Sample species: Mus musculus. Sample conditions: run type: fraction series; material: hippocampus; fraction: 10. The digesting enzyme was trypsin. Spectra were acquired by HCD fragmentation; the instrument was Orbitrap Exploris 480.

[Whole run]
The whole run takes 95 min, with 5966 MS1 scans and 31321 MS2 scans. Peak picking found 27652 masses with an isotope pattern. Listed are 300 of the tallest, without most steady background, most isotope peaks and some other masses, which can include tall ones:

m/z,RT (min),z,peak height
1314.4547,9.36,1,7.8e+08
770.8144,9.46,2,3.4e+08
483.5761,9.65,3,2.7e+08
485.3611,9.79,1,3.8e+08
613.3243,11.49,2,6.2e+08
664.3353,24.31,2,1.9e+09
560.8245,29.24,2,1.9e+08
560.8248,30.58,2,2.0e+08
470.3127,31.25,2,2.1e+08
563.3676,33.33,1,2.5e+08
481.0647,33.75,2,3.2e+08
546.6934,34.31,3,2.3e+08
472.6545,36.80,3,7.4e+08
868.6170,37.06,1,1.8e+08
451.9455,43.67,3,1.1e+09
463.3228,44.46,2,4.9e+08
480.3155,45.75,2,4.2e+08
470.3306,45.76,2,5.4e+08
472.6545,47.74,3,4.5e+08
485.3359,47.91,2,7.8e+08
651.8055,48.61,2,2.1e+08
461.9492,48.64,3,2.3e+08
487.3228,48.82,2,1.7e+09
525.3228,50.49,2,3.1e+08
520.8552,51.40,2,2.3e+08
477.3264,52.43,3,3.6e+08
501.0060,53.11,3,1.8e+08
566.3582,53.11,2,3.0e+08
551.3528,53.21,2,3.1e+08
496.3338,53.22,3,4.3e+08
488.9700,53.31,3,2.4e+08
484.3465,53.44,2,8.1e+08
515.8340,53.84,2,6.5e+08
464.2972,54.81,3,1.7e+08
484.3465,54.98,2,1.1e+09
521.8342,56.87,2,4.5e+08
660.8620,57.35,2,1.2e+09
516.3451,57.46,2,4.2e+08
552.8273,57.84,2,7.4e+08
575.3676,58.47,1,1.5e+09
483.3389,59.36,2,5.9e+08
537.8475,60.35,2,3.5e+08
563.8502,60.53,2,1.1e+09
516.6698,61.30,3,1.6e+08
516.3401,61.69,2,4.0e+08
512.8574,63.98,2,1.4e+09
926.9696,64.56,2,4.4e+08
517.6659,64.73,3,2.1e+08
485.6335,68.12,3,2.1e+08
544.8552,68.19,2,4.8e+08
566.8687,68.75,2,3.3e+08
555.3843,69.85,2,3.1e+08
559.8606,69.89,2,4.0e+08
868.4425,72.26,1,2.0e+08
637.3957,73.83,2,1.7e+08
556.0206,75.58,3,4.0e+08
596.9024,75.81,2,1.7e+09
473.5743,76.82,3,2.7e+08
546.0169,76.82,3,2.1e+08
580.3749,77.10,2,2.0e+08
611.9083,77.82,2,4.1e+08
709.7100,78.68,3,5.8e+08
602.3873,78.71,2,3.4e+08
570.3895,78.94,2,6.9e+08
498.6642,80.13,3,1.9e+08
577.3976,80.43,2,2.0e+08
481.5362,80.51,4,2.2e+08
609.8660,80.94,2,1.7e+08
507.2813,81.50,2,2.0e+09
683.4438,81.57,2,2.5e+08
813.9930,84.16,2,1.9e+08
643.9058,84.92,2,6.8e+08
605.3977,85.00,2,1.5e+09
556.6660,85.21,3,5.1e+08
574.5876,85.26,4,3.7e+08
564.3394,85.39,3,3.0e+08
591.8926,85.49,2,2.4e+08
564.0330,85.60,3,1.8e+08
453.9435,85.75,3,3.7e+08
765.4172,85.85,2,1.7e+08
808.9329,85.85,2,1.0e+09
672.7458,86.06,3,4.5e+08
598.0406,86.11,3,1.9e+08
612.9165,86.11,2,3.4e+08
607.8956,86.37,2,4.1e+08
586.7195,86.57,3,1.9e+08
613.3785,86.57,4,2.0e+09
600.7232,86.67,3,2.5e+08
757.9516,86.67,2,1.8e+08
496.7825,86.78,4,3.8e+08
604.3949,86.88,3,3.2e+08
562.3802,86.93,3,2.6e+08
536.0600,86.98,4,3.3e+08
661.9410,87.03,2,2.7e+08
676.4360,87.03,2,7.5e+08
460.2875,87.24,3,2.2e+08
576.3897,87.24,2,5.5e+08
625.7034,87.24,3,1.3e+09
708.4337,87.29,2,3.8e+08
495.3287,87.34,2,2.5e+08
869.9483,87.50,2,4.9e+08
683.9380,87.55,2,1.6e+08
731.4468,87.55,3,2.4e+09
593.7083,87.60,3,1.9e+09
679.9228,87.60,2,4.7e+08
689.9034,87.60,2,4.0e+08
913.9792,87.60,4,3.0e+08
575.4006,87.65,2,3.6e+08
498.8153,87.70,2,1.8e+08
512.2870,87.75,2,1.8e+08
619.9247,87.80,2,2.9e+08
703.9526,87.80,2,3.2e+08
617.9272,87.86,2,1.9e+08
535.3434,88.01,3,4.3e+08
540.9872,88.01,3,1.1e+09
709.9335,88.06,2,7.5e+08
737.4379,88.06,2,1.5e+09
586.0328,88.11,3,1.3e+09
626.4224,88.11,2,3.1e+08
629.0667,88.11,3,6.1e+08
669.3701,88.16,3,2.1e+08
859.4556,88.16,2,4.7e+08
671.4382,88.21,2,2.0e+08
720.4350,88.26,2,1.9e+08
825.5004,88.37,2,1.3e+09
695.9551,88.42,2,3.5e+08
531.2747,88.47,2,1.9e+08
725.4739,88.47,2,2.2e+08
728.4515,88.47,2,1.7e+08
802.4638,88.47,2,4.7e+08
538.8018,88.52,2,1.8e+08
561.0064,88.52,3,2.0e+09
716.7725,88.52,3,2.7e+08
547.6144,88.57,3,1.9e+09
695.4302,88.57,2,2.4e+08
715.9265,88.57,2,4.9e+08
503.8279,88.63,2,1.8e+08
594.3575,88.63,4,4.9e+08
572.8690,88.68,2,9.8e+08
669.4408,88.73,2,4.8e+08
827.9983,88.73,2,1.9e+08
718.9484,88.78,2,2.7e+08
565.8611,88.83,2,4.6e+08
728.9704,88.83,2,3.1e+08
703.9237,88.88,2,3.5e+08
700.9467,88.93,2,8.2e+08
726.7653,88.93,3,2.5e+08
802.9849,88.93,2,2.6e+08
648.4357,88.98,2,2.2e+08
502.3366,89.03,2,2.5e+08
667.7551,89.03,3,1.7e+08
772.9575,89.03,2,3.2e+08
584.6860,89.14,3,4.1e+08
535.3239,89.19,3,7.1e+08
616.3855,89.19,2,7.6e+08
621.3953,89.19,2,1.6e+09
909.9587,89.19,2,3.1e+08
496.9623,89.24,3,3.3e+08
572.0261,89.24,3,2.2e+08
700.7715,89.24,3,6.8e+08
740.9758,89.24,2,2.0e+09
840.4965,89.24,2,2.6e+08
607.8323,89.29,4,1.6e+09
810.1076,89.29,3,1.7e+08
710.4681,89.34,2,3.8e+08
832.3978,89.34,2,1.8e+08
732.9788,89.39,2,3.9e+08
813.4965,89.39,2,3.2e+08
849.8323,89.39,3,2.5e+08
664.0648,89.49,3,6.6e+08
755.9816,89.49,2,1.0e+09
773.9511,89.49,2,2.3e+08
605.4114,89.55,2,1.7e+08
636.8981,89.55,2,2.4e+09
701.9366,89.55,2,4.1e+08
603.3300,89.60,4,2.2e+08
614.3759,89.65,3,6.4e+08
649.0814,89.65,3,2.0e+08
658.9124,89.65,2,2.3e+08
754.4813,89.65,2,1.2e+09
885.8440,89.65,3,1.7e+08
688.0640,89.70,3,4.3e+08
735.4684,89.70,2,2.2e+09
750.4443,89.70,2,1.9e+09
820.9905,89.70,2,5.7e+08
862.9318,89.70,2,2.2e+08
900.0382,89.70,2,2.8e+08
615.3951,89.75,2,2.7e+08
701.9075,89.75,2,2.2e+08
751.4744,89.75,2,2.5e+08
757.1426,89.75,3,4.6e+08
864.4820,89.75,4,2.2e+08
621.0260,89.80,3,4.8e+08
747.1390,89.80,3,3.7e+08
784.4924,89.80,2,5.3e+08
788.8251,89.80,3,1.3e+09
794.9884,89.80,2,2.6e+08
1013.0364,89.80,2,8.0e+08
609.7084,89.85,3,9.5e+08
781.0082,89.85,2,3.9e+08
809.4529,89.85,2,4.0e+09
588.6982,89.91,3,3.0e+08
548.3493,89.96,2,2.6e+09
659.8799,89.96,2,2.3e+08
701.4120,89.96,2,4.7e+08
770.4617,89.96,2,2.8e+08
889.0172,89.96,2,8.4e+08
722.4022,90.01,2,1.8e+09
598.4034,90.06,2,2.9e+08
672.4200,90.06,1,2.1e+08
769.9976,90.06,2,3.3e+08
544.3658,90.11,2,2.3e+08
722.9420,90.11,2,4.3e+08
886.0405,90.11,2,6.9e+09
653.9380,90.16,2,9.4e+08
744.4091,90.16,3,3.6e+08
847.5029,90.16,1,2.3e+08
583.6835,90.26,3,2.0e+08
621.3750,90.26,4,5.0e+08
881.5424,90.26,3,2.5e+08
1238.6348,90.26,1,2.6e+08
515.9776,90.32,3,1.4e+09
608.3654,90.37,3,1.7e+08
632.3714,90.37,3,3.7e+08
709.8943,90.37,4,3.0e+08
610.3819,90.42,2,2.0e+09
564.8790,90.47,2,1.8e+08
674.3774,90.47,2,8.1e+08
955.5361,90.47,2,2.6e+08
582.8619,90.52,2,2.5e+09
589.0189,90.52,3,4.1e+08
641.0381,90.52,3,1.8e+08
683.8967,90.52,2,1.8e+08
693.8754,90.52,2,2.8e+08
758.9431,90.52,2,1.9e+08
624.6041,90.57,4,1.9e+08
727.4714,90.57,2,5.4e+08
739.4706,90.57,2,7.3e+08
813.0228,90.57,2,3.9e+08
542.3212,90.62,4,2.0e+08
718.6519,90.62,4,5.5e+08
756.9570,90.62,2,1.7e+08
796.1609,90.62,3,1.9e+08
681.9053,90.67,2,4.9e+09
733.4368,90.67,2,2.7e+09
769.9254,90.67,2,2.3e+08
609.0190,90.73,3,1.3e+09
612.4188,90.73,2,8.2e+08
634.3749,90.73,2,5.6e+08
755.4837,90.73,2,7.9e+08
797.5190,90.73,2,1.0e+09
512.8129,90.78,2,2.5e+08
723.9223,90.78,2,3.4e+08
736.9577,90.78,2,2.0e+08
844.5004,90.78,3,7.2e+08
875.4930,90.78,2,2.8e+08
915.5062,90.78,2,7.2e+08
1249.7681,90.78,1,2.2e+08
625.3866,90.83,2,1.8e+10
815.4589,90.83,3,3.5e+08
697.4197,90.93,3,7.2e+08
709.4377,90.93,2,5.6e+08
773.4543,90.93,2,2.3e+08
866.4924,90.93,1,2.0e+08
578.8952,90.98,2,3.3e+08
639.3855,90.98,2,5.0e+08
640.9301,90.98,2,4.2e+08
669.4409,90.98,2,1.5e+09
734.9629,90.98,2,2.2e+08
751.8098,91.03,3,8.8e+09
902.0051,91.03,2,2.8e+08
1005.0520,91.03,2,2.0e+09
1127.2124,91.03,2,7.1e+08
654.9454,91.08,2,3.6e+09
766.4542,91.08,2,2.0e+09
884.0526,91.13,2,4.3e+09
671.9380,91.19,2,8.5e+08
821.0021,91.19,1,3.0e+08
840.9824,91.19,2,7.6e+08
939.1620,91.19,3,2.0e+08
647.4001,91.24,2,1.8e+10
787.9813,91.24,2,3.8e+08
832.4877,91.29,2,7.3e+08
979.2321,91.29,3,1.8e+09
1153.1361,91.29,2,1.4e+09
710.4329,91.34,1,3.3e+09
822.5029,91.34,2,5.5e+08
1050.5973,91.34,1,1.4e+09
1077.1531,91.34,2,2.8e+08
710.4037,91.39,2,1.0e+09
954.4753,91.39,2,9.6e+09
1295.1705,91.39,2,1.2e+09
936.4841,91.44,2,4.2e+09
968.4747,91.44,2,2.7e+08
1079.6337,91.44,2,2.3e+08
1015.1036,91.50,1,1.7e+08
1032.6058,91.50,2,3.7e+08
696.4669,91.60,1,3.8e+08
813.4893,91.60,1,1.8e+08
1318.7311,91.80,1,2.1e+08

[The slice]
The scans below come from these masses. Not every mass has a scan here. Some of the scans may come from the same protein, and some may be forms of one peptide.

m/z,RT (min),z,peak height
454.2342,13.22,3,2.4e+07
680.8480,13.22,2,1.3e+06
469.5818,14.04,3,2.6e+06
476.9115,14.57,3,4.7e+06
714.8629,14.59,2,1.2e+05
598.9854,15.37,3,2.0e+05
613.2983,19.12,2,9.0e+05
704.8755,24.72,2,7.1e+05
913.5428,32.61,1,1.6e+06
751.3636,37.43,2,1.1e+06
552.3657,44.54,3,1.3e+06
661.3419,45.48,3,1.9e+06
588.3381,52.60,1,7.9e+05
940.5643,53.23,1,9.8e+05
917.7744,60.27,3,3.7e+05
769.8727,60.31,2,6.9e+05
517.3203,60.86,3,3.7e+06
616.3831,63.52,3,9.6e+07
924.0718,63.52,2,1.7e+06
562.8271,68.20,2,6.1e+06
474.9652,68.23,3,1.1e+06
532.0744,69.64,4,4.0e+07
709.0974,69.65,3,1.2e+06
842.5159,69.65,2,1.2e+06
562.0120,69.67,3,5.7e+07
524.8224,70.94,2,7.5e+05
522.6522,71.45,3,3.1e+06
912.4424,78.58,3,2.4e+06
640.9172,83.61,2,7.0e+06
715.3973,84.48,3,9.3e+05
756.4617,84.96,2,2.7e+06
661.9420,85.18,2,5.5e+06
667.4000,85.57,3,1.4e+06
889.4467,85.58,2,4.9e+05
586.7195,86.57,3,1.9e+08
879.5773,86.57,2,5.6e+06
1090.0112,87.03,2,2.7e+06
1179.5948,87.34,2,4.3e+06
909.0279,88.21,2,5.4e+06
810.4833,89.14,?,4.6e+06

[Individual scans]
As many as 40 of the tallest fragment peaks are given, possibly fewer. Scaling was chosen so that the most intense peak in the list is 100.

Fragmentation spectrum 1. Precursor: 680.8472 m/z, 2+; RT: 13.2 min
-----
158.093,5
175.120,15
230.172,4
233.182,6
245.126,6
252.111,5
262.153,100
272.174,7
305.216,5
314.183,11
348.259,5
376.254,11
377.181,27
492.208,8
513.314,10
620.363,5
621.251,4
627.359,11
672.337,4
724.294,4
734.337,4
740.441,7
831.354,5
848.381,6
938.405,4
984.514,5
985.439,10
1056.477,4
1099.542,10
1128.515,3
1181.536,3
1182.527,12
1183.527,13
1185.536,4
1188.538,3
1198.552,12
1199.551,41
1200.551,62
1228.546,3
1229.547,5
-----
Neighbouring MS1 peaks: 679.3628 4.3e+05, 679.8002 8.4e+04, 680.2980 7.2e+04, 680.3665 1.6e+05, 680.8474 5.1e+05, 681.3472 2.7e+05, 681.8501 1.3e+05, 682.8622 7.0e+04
Peaks accounted for: 158.093 y1-17, 175.120 y1, 245.126 y2-17, 252.111 internal HN, 262.153 y2, 305.216 cleaved tag, 348.259 a1, 376.254 b1, 377.181 y3, 492.208 y4, 513.314 b2, 621.251 y5, 627.359 b3, 672.337 p-17^2+, 734.337 y6, 740.441 b4, 831.354 y7-17, 848.381 y7, 984.514 b6, 985.439 y8, 1099.542 b7
Best candidate: [TMTpro]-AHNIEDDSR (almost certain)
Protein: ERC protein 2 (Erc2, Q6PH08)

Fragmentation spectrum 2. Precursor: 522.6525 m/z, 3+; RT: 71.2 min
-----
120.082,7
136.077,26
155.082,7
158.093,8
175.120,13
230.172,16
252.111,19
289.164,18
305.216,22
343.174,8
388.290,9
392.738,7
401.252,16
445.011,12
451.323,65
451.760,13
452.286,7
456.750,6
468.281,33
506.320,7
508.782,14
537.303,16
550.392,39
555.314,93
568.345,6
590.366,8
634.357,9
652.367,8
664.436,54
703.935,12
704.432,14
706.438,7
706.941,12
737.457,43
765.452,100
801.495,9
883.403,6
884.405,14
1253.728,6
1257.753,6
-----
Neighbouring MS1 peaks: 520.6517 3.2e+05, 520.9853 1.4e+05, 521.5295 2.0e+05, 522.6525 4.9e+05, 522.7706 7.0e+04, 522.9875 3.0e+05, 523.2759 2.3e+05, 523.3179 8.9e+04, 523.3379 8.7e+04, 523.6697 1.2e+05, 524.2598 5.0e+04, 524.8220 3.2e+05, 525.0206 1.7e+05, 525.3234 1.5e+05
Peaks accounted for: 136.077 imm(Y), 252.111 internal HN, 305.216 cleaved tag, 392.738 y4-17^2+, 401.252 y4^2+, 451.323 y1, 451.760 b5^2+, 468.281 b1, 506.320 y6^2+, 508.782 b6^2+, 537.303 b2-18, 550.392 y2, 555.314 b2, 634.357 b3-18, 652.367 b3, 664.436 y3, 737.457 a4, 765.452 b4, 801.495 y4
Best candidate: [TMTpro]-YSPLHNVK[TMTpro] (almost certain)
Protein: Prolyl endopeptidase (Prep, Q9QUR6)

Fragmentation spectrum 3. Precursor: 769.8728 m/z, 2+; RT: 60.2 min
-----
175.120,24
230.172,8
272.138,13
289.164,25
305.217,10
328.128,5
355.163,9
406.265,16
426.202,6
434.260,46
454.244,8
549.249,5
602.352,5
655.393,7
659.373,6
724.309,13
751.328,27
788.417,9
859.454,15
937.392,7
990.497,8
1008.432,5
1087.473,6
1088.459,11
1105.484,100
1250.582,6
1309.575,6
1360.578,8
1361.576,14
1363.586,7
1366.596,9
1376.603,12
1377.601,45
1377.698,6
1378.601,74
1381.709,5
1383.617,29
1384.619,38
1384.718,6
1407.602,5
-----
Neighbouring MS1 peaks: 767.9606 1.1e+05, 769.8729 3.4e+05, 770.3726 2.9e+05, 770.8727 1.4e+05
Peaks accounted for: 175.120 y1, 272.138 y2-17, 289.164 y2, 305.217 cleaved tag, 355.163 internal PAGE, 406.265 a1, 426.202 internal PAGEA, 434.260 b1, 549.249 y4, 602.352 b3, 659.373 b4, 751.328 y6, 788.417 b5, 859.454 b6, 937.392 y8, 990.497 b7, 1008.432 y9, 1087.473 y10-18, 1088.459 y10-17, 1105.484 y10, 1250.582 b9
Best candidate: [TMTpro]-EPAGEAMMENR (almost certain)
Protein: Microprocessor complex subunit DGCR8 (Dgcr8, Q9EQM6)

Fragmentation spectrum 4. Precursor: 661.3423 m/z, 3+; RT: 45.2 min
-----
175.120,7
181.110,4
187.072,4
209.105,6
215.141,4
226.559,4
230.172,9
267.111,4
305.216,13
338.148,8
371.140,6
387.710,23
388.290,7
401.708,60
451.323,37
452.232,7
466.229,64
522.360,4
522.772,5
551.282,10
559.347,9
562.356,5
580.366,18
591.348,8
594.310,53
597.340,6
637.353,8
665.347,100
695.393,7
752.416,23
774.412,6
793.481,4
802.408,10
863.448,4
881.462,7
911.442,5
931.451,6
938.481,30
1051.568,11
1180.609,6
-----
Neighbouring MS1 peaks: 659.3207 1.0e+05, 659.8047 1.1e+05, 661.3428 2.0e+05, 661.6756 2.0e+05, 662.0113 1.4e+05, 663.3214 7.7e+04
Peaks accounted for: 181.110 internal AH-28, 187.072 internal DA, 209.105 internal AH, 267.111 internal HE, 305.216 cleaved tag, 338.148 internal AHE, 401.708 b5^2+, 451.323 y1, 466.229 b6^2+, 522.772 b7^2+, 551.282 b8^2+, 562.356 y2-18, 580.366 y2, 594.310 b3, 637.353 a4, 665.347 b4, 695.393 y3, 752.416 y4, 774.412 a5, 802.408 b5, 863.448 y5-18, 881.462 y5, 931.451 b6, 938.481 y6, 1051.568 y7, 1180.609 y8
Best candidate: [TMTpro]-SSDAHELGEGDEK[TMTpro] (almost certain)
Protein: F-actin-uncapping protein LRRC16A (Carmil1, Q6EDY6)

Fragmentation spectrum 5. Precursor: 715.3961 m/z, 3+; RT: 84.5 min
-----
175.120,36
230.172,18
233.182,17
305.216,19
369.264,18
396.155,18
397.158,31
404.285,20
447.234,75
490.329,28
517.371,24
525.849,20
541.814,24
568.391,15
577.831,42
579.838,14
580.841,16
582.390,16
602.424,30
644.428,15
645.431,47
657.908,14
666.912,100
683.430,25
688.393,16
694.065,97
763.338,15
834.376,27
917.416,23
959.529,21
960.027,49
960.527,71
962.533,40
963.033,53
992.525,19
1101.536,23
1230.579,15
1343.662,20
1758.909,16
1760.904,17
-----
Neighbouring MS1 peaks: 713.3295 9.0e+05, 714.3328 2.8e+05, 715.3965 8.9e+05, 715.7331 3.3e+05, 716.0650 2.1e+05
Peaks accounted for: 175.120 y1, 305.216 cleaved tag, 369.264 b1^2+, 447.234 y4, 490.329 b3^2+, 525.849 b4^2+, 582.390 b5^2+, 694.065 p-64^3+, 763.338 y7, 834.376 y8, 917.416 y9-64, 1101.536 y11-64, 1230.579 y12-64, 1343.662 y13-64
Best candidate: [TMTpro]-K[TMTpro]LEALM[Oxidation]ASNDSANR (almost certain)
Protein: Dystonin (Dst, Q91ZU6)

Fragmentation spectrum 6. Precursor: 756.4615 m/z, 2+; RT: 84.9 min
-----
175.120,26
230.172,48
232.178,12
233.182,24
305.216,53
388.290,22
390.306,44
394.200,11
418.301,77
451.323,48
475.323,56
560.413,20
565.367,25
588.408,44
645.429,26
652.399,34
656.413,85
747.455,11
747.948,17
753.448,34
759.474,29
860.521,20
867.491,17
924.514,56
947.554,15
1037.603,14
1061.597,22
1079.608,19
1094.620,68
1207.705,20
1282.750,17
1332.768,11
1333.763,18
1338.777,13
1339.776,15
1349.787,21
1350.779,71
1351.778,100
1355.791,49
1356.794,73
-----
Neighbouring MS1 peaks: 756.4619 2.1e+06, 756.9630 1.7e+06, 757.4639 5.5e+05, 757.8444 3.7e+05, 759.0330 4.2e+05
Peaks accounted for: 305.216 cleaved tag, 390.306 a1, 418.301 b1, 451.323 y1, 475.323 b2, 560.413 a3, 565.367 y2, 588.408 b3, 645.429 b4, 652.399 y3, 747.455 p-18^2+, 747.948 p-17^2+, 753.448 y4, 759.474 b5, 860.521 b6, 867.491 y5, 924.514 y6, 947.554 b7, 1037.603 y7, 1061.597 b8, 1094.620 y8
Best candidate: [TMTpro]-LGLGNTSNK[TMTpro] (almost certain)
Protein: HECT-type E3 ubiquitin transferase (Herc1, E9PZP8)

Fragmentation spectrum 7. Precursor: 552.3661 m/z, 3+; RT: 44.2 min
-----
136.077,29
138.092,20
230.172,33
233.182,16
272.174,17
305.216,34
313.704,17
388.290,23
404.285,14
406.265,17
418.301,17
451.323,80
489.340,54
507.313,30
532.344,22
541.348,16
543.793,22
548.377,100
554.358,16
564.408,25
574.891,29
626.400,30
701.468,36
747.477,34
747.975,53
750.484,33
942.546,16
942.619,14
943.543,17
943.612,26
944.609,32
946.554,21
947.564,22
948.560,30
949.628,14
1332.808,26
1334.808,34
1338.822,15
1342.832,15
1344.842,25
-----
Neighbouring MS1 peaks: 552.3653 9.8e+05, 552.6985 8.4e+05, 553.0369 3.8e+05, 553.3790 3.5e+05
Peaks accounted for: 305.216 cleaved tag, 406.265 b1, 451.323 y1, 507.313 b2, 548.377 y2, 554.358 b5^2+, 574.891 y5^2+
Best candidate: [TMTpro]-TTPAK[TMTpro]PK[TMTpro] (highly likely)
Protein: Cytospin-B (Specc1, Q5SXY1)

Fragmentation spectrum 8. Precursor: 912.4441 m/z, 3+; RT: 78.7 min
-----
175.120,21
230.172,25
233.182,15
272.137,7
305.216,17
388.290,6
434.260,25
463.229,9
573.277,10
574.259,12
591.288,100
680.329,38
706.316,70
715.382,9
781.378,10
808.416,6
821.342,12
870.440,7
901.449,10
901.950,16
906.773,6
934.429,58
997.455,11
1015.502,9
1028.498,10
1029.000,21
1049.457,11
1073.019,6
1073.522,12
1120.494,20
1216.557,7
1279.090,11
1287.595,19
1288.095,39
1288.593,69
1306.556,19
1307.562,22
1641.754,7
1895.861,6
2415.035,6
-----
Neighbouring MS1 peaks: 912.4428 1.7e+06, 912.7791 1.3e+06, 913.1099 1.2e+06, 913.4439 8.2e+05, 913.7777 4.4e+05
Peaks accounted for: 175.120 y1, 272.137 y2-17, 305.216 cleaved tag, 434.260 b1, 463.229 y4, 573.277 y5-18, 574.259 y5-17, 591.288 y5, 680.329 b3, 706.316 y6, 715.382 b7^2+, 781.378 b4, 808.416 b9^2+, 821.342 y7, 901.449 b11^2+, 901.950 b11^2+ iso1, 906.773 p-17^3+, 934.429 y8, 997.455 b6, 1015.502 b13^2+, 1028.498 y16^2+, 1029.000 y16^2+ iso1, 1049.457 y9, 1073.019 b14^2+, 1073.522 b14^2+ iso1, 1120.494 y10, 1306.556 y12, 1307.562 y12 iso1
Best candidate: [TMTpro]-EMDTSEK[TMTpro]GEADLDDQSSNR (almost certain)
Protein: Protein phosphatase 1 regulatory subunit 12B (Ppp1r12b, Q8BG95)

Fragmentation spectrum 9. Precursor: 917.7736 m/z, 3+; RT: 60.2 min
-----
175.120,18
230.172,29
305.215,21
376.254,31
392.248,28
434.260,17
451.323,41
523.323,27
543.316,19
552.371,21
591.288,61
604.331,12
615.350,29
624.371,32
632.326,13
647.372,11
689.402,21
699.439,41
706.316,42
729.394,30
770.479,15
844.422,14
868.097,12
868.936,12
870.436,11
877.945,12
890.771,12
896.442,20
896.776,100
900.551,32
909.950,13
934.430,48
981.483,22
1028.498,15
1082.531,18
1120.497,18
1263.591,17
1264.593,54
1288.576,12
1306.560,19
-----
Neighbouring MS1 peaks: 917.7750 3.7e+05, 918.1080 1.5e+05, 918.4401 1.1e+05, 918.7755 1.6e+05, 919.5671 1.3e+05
Compared with scan 8, the neutral mass is about 15.99 Da heavier. The peaks in common include that scan's b1, y1, y5, y6, y8, y10, y12 and y16^2+.
Peaks accounted for: 175.120 y1, 305.215 cleaved tag, 434.260 b1, 591.288 y5, 632.326 b3-64, 706.316 y6, 896.442 p-64^3+, 934.430 y8, 1028.498 y16^2+, 1120.497 y10, 1306.560 y12
Best candidate: [TMTpro]-EM[Oxidation]DTSEK[TMTpro]GEADLDDQSSNR (highly likely)
Protein: Protein phosphatase 1 regulatory subunit 12B (Ppp1r12b, Q8BG95)

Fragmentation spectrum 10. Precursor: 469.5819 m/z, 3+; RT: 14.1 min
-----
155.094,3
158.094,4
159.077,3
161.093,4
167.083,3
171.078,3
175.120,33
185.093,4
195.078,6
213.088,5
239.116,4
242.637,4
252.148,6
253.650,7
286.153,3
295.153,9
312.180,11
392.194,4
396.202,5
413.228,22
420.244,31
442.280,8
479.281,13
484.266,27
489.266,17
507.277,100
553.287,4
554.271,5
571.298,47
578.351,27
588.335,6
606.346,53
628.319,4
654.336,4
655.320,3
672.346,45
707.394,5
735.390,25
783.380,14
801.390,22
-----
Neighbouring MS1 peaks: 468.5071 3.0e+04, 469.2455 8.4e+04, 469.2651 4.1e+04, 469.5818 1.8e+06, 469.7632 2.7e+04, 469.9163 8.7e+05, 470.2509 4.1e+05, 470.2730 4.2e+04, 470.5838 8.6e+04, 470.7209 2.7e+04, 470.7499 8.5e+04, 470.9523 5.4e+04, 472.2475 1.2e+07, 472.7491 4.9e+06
Peaks accounted for: 158.094 y1-17, 159.077 internal SA, 175.120 y1, 239.116 internal TH, 242.637 y4^2+, 286.153 y5^2+, 295.153 y2-17, 312.180 y2, 392.194 y7-18^2+, 396.202 y3-17, 413.228 y3, 420.244 b1, 479.281 a2, 484.266 y4, 489.266 b2-18, 507.277 b2, 553.287 y5-18, 554.271 y5-17, 571.298 y5, 578.351 a3, 588.335 b3-18, 606.346 b3, 654.336 y6-18, 655.320 y6-17, 672.346 y6, 707.394 a4, 735.390 b4, 783.380 y7-18, 801.390 y7
Best candidate: [TMTpro]-DSVETSATHR (almost certain)
Protein: Dystonin (Dst, Q91ZU6)

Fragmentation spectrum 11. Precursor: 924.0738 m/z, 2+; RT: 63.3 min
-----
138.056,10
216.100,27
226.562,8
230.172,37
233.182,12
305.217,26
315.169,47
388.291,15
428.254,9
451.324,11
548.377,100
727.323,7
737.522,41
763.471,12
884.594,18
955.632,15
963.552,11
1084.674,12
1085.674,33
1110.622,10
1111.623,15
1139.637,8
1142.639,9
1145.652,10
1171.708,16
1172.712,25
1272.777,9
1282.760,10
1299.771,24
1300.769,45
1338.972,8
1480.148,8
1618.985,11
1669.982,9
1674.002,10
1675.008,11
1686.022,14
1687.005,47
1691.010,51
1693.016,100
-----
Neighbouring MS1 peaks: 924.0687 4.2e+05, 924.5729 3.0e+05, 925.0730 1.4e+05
Peaks accounted for: 305.217 cleaved tag, 451.324 y1, 548.377 y2, 737.522 b1, 763.471 y4, 884.594 b2, 955.632 b3, 963.552 y6, 1084.674 b4, 1110.622 y7, 1171.708 b5, 1299.771 b6
Best candidate: [TMTpro]-K[TMTpro]FAESQPK[TMTpro] (almost certain)
Protein: Elongation factor 1-gamma (Eef1g, Q9D8N0)

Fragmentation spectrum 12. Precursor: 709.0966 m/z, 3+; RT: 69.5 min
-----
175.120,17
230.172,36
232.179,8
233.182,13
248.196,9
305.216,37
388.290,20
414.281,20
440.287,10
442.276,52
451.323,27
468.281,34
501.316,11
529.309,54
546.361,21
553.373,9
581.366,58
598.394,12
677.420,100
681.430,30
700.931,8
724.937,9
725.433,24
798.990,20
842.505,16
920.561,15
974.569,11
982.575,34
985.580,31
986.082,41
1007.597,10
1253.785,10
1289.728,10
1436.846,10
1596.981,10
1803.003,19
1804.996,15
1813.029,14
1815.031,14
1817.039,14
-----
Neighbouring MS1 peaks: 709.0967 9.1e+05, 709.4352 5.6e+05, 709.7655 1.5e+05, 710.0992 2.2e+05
Peaks accounted for: 305.216 cleaved tag, 414.281 a1, 442.276 b1, 451.323 y1, 501.316 a2, 529.309 b2, 546.361 y4-18^2+, 677.420 y3, 700.931 y7^2+, 724.937 b8^2+, 725.433 b4, 798.990 y9^2+, 842.505 y10^2+, 920.561 internal PVFSGK[TMTpro], 1253.785 y6, 1596.981 y9
Best candidate: [TMTpro]-HSPVFSGK[TMTpro]PEK[TMTpro] (almost certain)
Protein: Ankyrin-2 (Ank2, Q8C8R3)

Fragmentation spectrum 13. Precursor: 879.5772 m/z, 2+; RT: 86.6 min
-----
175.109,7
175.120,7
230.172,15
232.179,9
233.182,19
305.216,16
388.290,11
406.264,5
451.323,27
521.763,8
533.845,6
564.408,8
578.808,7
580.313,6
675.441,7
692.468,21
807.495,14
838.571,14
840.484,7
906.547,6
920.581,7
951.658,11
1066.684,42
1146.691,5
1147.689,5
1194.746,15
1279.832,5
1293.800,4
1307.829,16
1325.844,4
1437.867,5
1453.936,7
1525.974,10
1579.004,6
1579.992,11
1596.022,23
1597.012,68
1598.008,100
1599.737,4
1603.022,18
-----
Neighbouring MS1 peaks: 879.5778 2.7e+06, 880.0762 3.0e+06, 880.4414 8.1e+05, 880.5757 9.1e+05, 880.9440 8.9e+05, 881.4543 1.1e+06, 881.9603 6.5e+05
Peaks accounted for: 305.216 cleaved tag, 406.264 b1, 451.323 y1, 533.845 b4^2+, 564.408 y2, 675.441 y3-17, 692.468 y3, 807.495 y4, 838.571 b2, 920.581 y5, 951.658 b3, 1066.684 b4, 1194.746 b5, 1279.832 a6, 1307.829 b6
Best candidate: [TMTpro]-TK[TMTpro]IDQLK[TMTpro] (almost certain)
Protein: ERC protein 2 (Erc2, Q6PH08)

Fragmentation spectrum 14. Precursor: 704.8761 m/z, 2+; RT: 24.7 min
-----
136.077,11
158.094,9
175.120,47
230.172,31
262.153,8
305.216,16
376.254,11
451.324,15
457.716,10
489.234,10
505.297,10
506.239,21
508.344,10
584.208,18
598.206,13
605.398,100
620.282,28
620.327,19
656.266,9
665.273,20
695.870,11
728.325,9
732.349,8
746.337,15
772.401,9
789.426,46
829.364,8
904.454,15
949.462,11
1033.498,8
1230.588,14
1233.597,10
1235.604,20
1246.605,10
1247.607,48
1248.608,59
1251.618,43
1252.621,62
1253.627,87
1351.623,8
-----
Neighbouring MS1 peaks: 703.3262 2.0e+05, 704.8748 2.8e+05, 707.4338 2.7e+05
Peaks accounted for: 158.094 y1-17, 175.120 y1, 262.153 y2, 305.216 cleaved tag, 376.254 b1, 505.297 b2, 620.327 b3, 695.870 p-18^2+, 772.401 y7-17, 789.426 y7, 904.454 y8, 949.462 b6, 1033.498 y9
Best candidate: [TMTpro]-AEDNQSVVSR (almost certain)
Protein: Islet cell autoantigen 1-like protein (Ica1l, Q3TY65)

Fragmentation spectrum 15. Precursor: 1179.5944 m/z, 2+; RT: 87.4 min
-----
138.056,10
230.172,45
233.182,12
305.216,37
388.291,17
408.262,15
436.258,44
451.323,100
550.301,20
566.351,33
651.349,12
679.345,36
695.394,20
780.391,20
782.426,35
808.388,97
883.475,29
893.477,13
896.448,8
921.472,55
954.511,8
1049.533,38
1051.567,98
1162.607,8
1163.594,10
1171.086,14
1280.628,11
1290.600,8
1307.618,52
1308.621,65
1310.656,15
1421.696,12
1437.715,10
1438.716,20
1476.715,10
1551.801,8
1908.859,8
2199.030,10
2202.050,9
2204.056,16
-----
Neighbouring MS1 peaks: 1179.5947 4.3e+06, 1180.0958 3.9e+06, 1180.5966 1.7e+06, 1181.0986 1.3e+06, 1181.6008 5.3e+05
Peaks accounted for: 305.216 cleaved tag, 408.262 a1, 436.258 b1, 451.323 y1, 550.301 b2, 566.351 y2, 651.349 a3, 679.345 b3, 695.394 y3, 780.391 a4, 782.426 y4, 808.388 b4, 883.475 y5, 893.477 a5, 921.472 b5, 954.511 y6, 1049.533 b6, 1051.567 y7, 1162.607 y8-18, 1171.086 p-17^2+, 1290.600 b8-17, 1307.618 b8, 1308.621 b8 iso1, 1437.715 y10
Best candidate: [TMTpro]-MNEEIQEEPATSEDK[TMTpro] (almost certain)
Protein: Ankyrin-2 (Ank2, Q8C8R3)

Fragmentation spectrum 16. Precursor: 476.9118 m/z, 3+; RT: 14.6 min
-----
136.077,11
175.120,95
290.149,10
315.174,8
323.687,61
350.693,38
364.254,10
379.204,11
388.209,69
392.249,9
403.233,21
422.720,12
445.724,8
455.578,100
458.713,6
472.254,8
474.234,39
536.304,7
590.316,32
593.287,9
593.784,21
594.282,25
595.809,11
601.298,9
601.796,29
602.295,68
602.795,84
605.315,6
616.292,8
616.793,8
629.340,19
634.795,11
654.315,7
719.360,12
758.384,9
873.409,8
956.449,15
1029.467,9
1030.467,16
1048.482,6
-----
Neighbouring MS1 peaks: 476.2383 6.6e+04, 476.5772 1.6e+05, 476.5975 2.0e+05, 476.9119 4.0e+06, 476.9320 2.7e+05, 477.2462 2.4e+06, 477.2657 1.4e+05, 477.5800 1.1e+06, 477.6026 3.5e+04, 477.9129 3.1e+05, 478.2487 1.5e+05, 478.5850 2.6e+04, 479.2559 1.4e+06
Peaks accounted for: 175.120 y1, 290.149 y2, 315.174 y5-17^2+, 323.687 y5^2+, 364.254 a1, 379.204 y6-18^2+, 388.209 y6^2+, 392.249 b1, 403.233 y3, 445.724 y7^2+, 455.578 p-64^3+, 472.254 internal SRLD, 590.316 b3-64, 629.340 y5-17, 654.315 b3, 719.360 b4-64, 758.384 y6-17, 873.409 y7-17
Best candidate: [TMTpro]-SM[Oxidation]DESRLDR (almost certain)
Protein: Ras/Rap GTPase-activating protein SynGAP (Syngap1, F6SEU4)

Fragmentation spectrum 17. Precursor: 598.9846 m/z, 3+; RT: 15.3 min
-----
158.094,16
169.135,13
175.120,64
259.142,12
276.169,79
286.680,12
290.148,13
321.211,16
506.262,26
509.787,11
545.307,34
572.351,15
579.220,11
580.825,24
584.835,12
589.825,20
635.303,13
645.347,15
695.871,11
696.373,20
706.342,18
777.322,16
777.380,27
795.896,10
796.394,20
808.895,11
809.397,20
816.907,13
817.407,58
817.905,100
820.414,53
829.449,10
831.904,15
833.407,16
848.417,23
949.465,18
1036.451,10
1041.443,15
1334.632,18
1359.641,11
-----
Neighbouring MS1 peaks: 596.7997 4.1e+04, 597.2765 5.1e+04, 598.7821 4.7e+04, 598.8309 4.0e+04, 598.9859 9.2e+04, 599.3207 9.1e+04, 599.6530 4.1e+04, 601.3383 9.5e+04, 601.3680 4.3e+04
Peaks accounted for: 158.094 y1-17, 175.120 y1, 259.142 y2-17, 276.169 y2, 286.680 b2-17^2+, 506.262 y4, 509.787 b6^2+, 545.307 b7^2+, 572.351 b2-17, 580.825 b8^2+, 635.303 y5, 645.347 b9^2+, 695.871 b10^2+, 706.342 y6, 777.380 y7, 829.449 b4-17, 848.417 y8, 949.465 y9, 1334.632 y12
Best candidate: [TMTpro]-RQQETAAAETETR (almost certain)
Protein: Neurosecretory protein VGF (Vgf, Q0VGU4)

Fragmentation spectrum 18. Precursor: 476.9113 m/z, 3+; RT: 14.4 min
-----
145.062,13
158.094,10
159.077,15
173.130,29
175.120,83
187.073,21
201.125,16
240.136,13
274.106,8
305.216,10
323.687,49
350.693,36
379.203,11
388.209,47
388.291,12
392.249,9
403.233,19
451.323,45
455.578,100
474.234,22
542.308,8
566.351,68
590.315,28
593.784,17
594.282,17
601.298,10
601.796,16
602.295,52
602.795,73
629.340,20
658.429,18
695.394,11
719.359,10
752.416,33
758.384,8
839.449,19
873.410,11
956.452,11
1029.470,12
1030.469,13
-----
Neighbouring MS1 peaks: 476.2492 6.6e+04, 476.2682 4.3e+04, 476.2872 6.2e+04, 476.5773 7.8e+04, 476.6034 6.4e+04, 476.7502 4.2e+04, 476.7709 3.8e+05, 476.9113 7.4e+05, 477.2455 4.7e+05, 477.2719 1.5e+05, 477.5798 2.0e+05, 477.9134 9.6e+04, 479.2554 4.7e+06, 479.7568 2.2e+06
The same precursor as scan 16 and at about the same time. Shared peaks include scan 16's b1, y1, y3, y5^2+ and y6^2+.
Peaks accounted for: 158.094 y1-17, 175.120 y1, 305.216 cleaved tag, 323.687 y5^2+, 379.203 y6-18^2+, 388.209 y6^2+, 392.249 b1, 403.233 y3, 455.578 p-64^3+, 542.308 y4-17, 590.315 b3-64, 629.340 y5-17, 719.359 b4-64, 758.384 y6-17, 873.410 y7-17
Best candidate: [TMTpro]-SM[Oxidation]DESRLDR (almost certain)
Protein: Ras/Rap GTPase-activating protein SynGAP (Syngap1, F6SEU4)

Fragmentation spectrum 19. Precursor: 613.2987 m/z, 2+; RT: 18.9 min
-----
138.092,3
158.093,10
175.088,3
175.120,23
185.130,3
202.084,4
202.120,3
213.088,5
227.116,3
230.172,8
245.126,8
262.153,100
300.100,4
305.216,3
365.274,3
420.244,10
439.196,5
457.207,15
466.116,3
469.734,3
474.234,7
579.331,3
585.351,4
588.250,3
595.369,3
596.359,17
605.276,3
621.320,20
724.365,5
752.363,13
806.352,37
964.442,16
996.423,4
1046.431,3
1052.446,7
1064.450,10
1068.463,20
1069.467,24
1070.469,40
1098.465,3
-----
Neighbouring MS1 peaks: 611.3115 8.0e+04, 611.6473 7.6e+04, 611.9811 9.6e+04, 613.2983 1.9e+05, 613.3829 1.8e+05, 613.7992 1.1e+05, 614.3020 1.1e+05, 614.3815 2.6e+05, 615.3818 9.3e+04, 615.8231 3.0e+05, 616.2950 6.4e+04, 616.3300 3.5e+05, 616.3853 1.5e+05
Peaks accounted for: 158.093 y1-17, 175.120 y1, 202.084 internal SN, 213.088 internal PD, 245.126 y2-17, 262.153 y2, 305.216 cleaved tag, 420.244 b1, 457.207 y4-17, 474.234 y4, 588.250 y5-17, 605.276 y5, 621.320 b3, 724.365 a4, 752.363 b4, 806.352 y7, 964.442 b6
Best candidate: [TMTpro]-DSNMPDSR (highly likely)
Protein: Long-chain-fatty-acid--CoA ligase ACSBG1 (Acsbg1, Q99PU5)

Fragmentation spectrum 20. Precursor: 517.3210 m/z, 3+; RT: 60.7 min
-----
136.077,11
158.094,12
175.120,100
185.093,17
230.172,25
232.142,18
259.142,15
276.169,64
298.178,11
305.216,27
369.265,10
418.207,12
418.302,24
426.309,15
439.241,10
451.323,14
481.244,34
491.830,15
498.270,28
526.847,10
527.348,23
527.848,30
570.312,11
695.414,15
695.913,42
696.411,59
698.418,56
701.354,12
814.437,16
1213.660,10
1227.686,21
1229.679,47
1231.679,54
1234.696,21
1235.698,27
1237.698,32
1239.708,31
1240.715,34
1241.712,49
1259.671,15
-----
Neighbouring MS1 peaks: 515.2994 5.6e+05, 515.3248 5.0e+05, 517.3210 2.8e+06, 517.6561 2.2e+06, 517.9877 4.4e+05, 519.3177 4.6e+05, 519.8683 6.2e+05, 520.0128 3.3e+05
Peaks accounted for: 158.094 y1-17, 175.120 y1, 305.216 cleaved tag, 369.265 b1^2+, 481.244 y4-17, 498.270 y4, 526.847 b4^2+
Best candidate: [TMTpro]-K[TMTpro]IMAPPER (highly likely)
Protein: Capping protein inhibiting regulator of actin like (Cracdl, E9Q3M9)

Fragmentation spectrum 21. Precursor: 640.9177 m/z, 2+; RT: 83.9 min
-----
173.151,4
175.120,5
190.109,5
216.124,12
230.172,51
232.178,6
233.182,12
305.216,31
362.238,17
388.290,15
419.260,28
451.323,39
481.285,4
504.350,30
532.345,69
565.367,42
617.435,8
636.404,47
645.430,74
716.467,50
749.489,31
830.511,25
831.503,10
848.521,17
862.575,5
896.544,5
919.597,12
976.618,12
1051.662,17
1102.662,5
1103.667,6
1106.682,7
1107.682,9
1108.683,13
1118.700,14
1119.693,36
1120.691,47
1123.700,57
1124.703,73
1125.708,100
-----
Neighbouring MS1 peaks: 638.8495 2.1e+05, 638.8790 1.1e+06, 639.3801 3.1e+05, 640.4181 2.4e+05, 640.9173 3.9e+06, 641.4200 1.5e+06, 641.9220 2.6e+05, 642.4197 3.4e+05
Peaks accounted for: 305.216 cleaved tag, 362.238 b1, 419.260 b2, 451.323 y1, 504.350 a3, 532.345 b3, 565.367 y2, 617.435 a4, 636.404 y3, 645.430 b4, 716.467 b5, 749.489 y4, 830.511 b6, 862.575 y5, 919.597 y6
Best candidate: [TMTpro]-GGILANK[TMTpro] (almost certain)
Protein: Prolyl endopeptidase (Prep, Q9QUR6)

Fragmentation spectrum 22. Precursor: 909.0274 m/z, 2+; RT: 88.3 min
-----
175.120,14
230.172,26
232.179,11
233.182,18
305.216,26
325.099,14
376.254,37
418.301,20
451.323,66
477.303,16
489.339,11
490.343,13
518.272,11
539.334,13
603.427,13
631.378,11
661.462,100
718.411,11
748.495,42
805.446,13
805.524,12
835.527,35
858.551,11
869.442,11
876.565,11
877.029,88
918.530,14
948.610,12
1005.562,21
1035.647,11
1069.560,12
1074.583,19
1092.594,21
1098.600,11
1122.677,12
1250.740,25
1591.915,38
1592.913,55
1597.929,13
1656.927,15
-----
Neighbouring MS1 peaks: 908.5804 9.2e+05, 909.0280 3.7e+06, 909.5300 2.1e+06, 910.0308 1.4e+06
Peaks accounted for: 305.216 cleaved tag, 376.254 b1, 451.323 y1, 477.303 b2, 631.378 b4-64, 661.462 y3, 718.411 b5-64, 748.495 y4, 805.446 b6-64, 835.527 y5, 869.442 b6, 877.029 p-64^2+, 918.530 b7-64, 948.610 y6, 1005.562 b8-64, 1035.647 y7, 1069.560 b8, 1092.594 b9-64, 1122.677 y8
Best candidate: [TMTpro]-ATM[Oxidation]ASSLSSPLK[TMTpro] (almost certain)
Protein: 480-kDa ankyrinG (Ank3, W6PPR4)

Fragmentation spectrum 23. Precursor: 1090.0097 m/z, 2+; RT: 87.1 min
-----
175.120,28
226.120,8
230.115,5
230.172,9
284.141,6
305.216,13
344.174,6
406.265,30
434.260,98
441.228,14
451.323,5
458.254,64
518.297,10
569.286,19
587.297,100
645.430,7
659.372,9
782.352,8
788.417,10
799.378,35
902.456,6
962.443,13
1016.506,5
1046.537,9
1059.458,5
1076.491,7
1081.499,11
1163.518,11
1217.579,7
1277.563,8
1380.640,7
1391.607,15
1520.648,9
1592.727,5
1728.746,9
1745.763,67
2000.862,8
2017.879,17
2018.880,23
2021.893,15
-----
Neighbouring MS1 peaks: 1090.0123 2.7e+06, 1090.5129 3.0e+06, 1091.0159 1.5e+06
Peaks accounted for: 175.120 y1, 226.120 internal PQ, 284.141 internal PW, 305.216 cleaved tag, 344.174 y2-17, 406.265 a1, 434.260 b1, 441.228 y3-17, 458.254 y3, 569.286 y4-18, 587.297 y4, 659.372 b3, 782.352 y6-17, 788.417 b4, 799.378 y6, 902.456 b5, 962.443 y7, 1016.506 b6, 1059.458 y8-17, 1076.491 y8, 1081.499 p-17^2+, 1163.518 y9, 1217.579 b8, 1277.563 y10, 1380.640 b9, 1391.607 y11, 1520.648 y12, 1592.727 b11, 1728.746 y14-17, 1745.763 y14
Best candidate: [TMTpro]-EPQENNSNYPDEPWR (almost certain)
Protein: RalBP1-associated Eps domain-containing protein 2 (Reps2, Q80XA6)

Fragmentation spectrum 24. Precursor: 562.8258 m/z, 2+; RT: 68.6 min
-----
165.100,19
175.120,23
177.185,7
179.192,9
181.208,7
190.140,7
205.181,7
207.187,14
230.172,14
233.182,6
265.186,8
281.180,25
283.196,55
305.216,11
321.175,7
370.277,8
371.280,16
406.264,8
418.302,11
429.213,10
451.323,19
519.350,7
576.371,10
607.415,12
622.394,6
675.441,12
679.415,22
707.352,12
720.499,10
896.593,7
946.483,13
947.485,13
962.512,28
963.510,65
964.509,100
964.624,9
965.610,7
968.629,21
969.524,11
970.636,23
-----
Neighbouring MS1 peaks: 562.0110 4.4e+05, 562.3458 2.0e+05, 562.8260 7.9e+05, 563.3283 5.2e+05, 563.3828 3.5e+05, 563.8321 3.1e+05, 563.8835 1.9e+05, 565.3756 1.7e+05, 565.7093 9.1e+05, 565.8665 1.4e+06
Peaks accounted for: 175.120 y1, 305.216 cleaved tag, 418.302 b1, 429.213 y4-17, 622.394 b3, 679.415 b4, 707.352 y7
Best candidate: [TMTpro]-LFGGPSSR (highly likely)
Protein: Rho guanine nucleotide exchange factor 17 (Arhgef17, Q80U35)

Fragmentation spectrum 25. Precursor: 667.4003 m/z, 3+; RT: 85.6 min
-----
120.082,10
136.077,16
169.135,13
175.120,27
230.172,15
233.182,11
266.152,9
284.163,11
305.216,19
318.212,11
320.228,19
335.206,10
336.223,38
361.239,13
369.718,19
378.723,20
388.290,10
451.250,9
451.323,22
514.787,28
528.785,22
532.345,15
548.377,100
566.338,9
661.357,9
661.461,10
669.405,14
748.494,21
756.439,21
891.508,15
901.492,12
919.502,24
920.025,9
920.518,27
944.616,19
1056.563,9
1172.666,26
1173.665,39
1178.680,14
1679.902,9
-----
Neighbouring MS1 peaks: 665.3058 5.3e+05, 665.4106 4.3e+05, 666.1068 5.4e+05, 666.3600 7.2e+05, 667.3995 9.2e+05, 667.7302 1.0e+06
Peaks accounted for: 136.077 imm(Y), 266.152 internal PVS-18, 284.163 internal PVS, 305.216 cleaved tag, 335.206 b3^2+, 369.718 b4-18^2+, 378.723 b4^2+, 451.250 b5-18^2+, 451.323 y1, 528.785 b6^2+, 532.345 b2, 548.377 y2, 661.357 b9-18^2+, 661.461 y3, 669.405 b3, 748.494 y4, 756.439 b4, 891.508 a5, 901.492 b5-18, 919.502 b5, 944.616 y6, 1056.563 b6
Best candidate: [TMTpro]-LNHSYHPVSLPK[TMTpro] (highly likely)
Protein: Ubiquitin carboxyl-terminal hydrolase CYLD (Cyld, Q80TQ2)

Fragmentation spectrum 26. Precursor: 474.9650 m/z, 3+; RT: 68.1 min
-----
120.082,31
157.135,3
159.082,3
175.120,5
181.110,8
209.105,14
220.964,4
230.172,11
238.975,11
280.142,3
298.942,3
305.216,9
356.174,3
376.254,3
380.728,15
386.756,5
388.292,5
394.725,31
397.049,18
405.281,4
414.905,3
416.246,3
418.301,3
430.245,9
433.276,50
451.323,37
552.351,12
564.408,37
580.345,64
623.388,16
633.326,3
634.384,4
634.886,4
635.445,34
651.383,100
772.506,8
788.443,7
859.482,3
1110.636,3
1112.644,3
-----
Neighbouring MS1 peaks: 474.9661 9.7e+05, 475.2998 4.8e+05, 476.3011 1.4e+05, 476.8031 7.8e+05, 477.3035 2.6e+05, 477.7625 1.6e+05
Peaks accounted for: 120.082 imm(F), 181.110 internal AH-28, 209.105 internal AH, 280.142 internal AHA, 305.216 cleaved tag, 356.174 internal FAH, 386.756 y4^2+, 394.725 b4^2+, 405.281 a1, 430.245 b5^2+, 433.276 b1, 451.323 y1, 552.351 a2, 564.408 y2, 580.345 b2, 623.388 a3, 635.445 y3, 651.383 b3, 772.506 y4, 788.443 b4, 859.482 b5
Best candidate: [TMTpro]-QFAHALK[TMTpro] (almost certain)
Protein: 6-phosphofructo-2-kinase/fructose-2,6-bisphosphatase 2 (Pfkfb2, P70265)

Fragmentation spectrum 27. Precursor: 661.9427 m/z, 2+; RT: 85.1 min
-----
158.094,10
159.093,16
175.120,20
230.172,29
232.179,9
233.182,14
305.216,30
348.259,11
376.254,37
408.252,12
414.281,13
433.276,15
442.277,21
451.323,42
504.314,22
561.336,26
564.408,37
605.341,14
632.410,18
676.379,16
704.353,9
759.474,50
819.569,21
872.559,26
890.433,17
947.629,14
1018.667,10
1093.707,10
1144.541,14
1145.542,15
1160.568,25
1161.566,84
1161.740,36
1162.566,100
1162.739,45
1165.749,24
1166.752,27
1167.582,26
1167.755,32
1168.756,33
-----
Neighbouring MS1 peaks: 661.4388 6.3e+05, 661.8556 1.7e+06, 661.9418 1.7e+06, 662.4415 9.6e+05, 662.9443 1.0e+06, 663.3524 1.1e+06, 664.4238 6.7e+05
Peaks accounted for: 305.216 cleaved tag, 348.259 a1, 376.254 b1, 451.323 y1, 504.314 b2, 561.336 b3, 564.408 y2, 759.474 b5, 819.569 y5, 872.559 b6, 947.629 y6
Best candidate: [TMTpro]-AQGVVLK[TMTpro] (highly likely)
Protein: Actin-related protein 2/3 complex subunit 5-like protein (Arpc5l, Q9D898)

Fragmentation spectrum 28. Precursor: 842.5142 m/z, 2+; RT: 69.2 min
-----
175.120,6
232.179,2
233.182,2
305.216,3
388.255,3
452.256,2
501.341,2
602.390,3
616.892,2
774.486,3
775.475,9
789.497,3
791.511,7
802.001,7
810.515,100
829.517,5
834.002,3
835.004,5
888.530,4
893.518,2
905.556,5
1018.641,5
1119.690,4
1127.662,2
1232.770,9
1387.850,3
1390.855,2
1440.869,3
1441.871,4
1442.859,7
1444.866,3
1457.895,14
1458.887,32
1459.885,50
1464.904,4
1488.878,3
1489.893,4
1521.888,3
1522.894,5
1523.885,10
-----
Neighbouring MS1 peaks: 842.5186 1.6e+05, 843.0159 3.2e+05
Peaks accounted for: 175.120 y1, 305.216 cleaved tag, 452.256 b1, 501.341 b2-64, 602.390 b3-64, 616.892 y8^2+, 774.486 y4-17, 791.511 y4, 810.515 p-64^2+, 829.517 b5-64, 834.002 p-17^2+, 888.530 y5-17, 893.518 b5, 905.556 y5, 1018.641 y6, 1119.690 y7, 1232.770 y8
Best candidate: [TMTpro]-M[Oxidation]LTINPSK[TMTpro]R (highly likely)
Protein: Calcium/calmodulin-dependent protein kinase type II subunit alpha (Camk2a, P11798)

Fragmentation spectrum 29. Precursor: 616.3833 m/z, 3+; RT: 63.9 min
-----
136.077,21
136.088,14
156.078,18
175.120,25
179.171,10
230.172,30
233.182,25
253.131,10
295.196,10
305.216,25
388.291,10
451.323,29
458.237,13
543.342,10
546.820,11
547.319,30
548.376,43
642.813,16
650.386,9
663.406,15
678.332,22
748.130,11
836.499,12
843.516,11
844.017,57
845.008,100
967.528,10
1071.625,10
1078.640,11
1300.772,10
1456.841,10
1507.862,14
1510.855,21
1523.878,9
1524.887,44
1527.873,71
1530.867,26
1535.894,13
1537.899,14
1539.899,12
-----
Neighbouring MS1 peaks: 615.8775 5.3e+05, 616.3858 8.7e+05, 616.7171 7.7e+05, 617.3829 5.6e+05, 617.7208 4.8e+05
Peaks accounted for: 305.216 cleaved tag, 451.323 y1, 548.376 y2, 650.386 b6^2+
Best candidate: [TMTpro]-K[TMTpro]FAESQPK[TMTpro] (highly likely)
Protein: Elongation factor 1-gamma (Eef1g, Q9D8N0)

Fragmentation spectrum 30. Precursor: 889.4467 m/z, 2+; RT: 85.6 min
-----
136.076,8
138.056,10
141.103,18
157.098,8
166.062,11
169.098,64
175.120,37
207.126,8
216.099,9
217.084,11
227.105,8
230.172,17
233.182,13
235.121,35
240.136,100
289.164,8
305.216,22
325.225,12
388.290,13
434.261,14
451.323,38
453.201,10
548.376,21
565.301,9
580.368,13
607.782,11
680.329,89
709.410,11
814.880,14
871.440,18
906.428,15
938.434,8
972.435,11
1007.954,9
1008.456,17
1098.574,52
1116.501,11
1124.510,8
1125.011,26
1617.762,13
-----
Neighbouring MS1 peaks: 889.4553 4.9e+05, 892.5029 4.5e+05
Peaks accounted for: 136.076 imm(Y), 305.216 cleaved tag, 434.261 b1, 451.323 y1, 565.301 b2, 580.368 y2, 680.329 b3, 709.410 y3, 906.428 b5, 1098.574 y6
Best candidate: [TMTpro]-EMDPEYEEK[TMTpro] (almost certain)
Protein: SWI/SNF-related matrix-associated actin-dependent regulator of chromatin subfamily A member 1 (Smarca1, Q6PGB8)

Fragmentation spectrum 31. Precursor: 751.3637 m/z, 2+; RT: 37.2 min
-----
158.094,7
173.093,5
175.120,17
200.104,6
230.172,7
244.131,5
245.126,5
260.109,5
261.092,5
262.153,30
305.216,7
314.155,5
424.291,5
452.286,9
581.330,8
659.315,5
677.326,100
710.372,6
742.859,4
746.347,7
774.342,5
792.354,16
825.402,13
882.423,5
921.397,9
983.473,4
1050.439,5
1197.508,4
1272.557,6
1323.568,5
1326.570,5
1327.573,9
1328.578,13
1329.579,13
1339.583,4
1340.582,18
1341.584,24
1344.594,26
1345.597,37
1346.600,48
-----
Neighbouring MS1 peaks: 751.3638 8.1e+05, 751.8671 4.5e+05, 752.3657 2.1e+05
Peaks accounted for: 158.094 y1-17, 175.120 y1, 245.126 y2-17, 262.153 y2, 305.216 cleaved tag, 742.859 p-17^2+, 983.473 b6, 1327.573 b9, 1328.578 b9 iso1, 1329.579 b9 iso2
Best candidate: [TMTpro]-ADYEAEQESR (about even)
Protein: Kinesin-like protein KIF17 (Kif17, Q99PW8), if the peptide is right

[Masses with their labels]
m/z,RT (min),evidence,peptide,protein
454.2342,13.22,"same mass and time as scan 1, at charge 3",[TMTpro]-AHNIEDDSR,Erc2
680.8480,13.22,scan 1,[TMTpro]-AHNIEDDSR,Erc2
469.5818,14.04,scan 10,[TMTpro]-DSVETSATHR,Dst
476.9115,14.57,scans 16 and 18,[TMTpro]-SM[Oxidation]DESRLDR,Syngap1
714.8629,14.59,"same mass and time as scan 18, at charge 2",[TMTpro]-SM[Oxidation]DESRLDR,Syngap1
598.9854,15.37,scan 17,[TMTpro]-RQQETAAAETETR,Vgf
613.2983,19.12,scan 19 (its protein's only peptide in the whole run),[TMTpro]-DSNMPDSR,Acsbg1 (rests on one peptide)
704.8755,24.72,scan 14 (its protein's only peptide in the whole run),[TMTpro]-AEDNQSVVSR,Ica1l (rests on one peptide)
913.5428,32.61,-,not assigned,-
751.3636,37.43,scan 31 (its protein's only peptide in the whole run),[TMTpro]-ADYEAEQESR (only a guess),"Kif17, if the peptide is right (rests on one peptide)"
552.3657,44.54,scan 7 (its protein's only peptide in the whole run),[TMTpro]-TTPAK[TMTpro]PK[TMTpro],Specc1 (rests on one peptide)
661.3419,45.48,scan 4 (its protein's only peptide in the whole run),[TMTpro]-SSDAHELGEGDEK[TMTpro],Carmil1 (rests on one peptide)
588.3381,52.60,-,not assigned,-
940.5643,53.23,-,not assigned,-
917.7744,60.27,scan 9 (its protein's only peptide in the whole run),[TMTpro]-EM[Oxidation]DTSEK[TMTpro]GEADLDDQSSNR,Ppp1r12b (rests on one peptide)
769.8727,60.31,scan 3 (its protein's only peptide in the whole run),[TMTpro]-EPAGEAMMENR,Dgcr8 (rests on one peptide)
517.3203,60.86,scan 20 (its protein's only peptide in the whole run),[TMTpro]-K[TMTpro]IMAPPER,Cracdl (rests on one peptide)
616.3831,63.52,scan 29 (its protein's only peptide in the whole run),[TMTpro]-K[TMTpro]FAESQPK[TMTpro],Eef1g (rests on one peptide)
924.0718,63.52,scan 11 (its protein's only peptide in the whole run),[TMTpro]-K[TMTpro]FAESQPK[TMTpro],Eef1g (rests on one peptide)
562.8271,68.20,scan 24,[TMTpro]-LFGGPSSR,Arhgef17
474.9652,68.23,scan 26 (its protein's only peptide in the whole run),[TMTpro]-QFAHALK[TMTpro],Pfkfb2 (rests on one peptide)
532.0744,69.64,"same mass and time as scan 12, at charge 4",[TMTpro]-HSPVFSGK[TMTpro]PEK[TMTpro],Ank2
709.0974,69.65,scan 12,[TMTpro]-HSPVFSGK[TMTpro]PEK[TMTpro],Ank2
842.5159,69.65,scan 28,[TMTpro]-M[Oxidation]LTINPSK[TMTpro]R,Camk2a
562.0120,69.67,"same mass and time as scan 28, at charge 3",[TMTpro]-M[Oxidation]LTINPSK[TMTpro]R,Camk2a
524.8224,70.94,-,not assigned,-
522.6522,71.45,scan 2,[TMTpro]-YSPLHNVK[TMTpro],Prep
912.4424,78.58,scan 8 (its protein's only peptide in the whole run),[TMTpro]-EMDTSEK[TMTpro]GEADLDDQSSNR,Ppp1r12b (rests on one peptide)
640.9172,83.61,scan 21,[TMTpro]-GGILANK[TMTpro],Prep
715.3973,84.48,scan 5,[TMTpro]-K[TMTpro]LEALM[Oxidation]ASNDSANR,Dst
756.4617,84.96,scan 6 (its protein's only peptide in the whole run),[TMTpro]-LGLGNTSNK[TMTpro],Herc1 (rests on one peptide)
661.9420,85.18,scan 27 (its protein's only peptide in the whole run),[TMTpro]-AQGVVLK[TMTpro],Arpc5l (rests on one peptide)
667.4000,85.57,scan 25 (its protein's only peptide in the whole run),[TMTpro]-LNHSYHPVSLPK[TMTpro],Cyld (rests on one peptide)
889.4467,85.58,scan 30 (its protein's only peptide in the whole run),[TMTpro]-EMDPEYEEK[TMTpro],Smarca1 (rests on one peptide)
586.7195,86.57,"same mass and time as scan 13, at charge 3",[TMTpro]-TK[TMTpro]IDQLK[TMTpro],Erc2
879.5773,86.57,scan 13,[TMTpro]-TK[TMTpro]IDQLK[TMTpro],Erc2
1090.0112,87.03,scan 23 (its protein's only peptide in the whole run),[TMTpro]-EPQENNSNYPDEPWR,Reps2 (rests on one peptide)
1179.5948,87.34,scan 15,[TMTpro]-MNEEIQEEPATSEDK[TMTpro],Ank2
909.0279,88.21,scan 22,[TMTpro]-ATM[Oxidation]ASSLSSPLK[TMTpro],Ank3
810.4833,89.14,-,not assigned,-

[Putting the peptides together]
- Scans 1 and 13: 2 peptides of ERC protein 2 (Erc2, Q6PH08). These scans cover residues 434-440 and 688-696 of its 957 residues.
- Scans 2 and 21: 2 peptides of Prolyl endopeptidase (Prep, Q9QUR6). These scans cover residues 517-523 and 614-621 of its 710 residues.
- Scans 5 and 10: 2 peptides of Dystonin (Dst, Q91ZU6). These scans cover residues 3934-3943 and 5151-5164 of its 7393 residues.
- Scans 12 and 15: 2 peptides of Ankyrin-2 (Ank2, Q8C8R3). These scans cover residues 1827-1837 and 2683-2697 of its 3898 residues.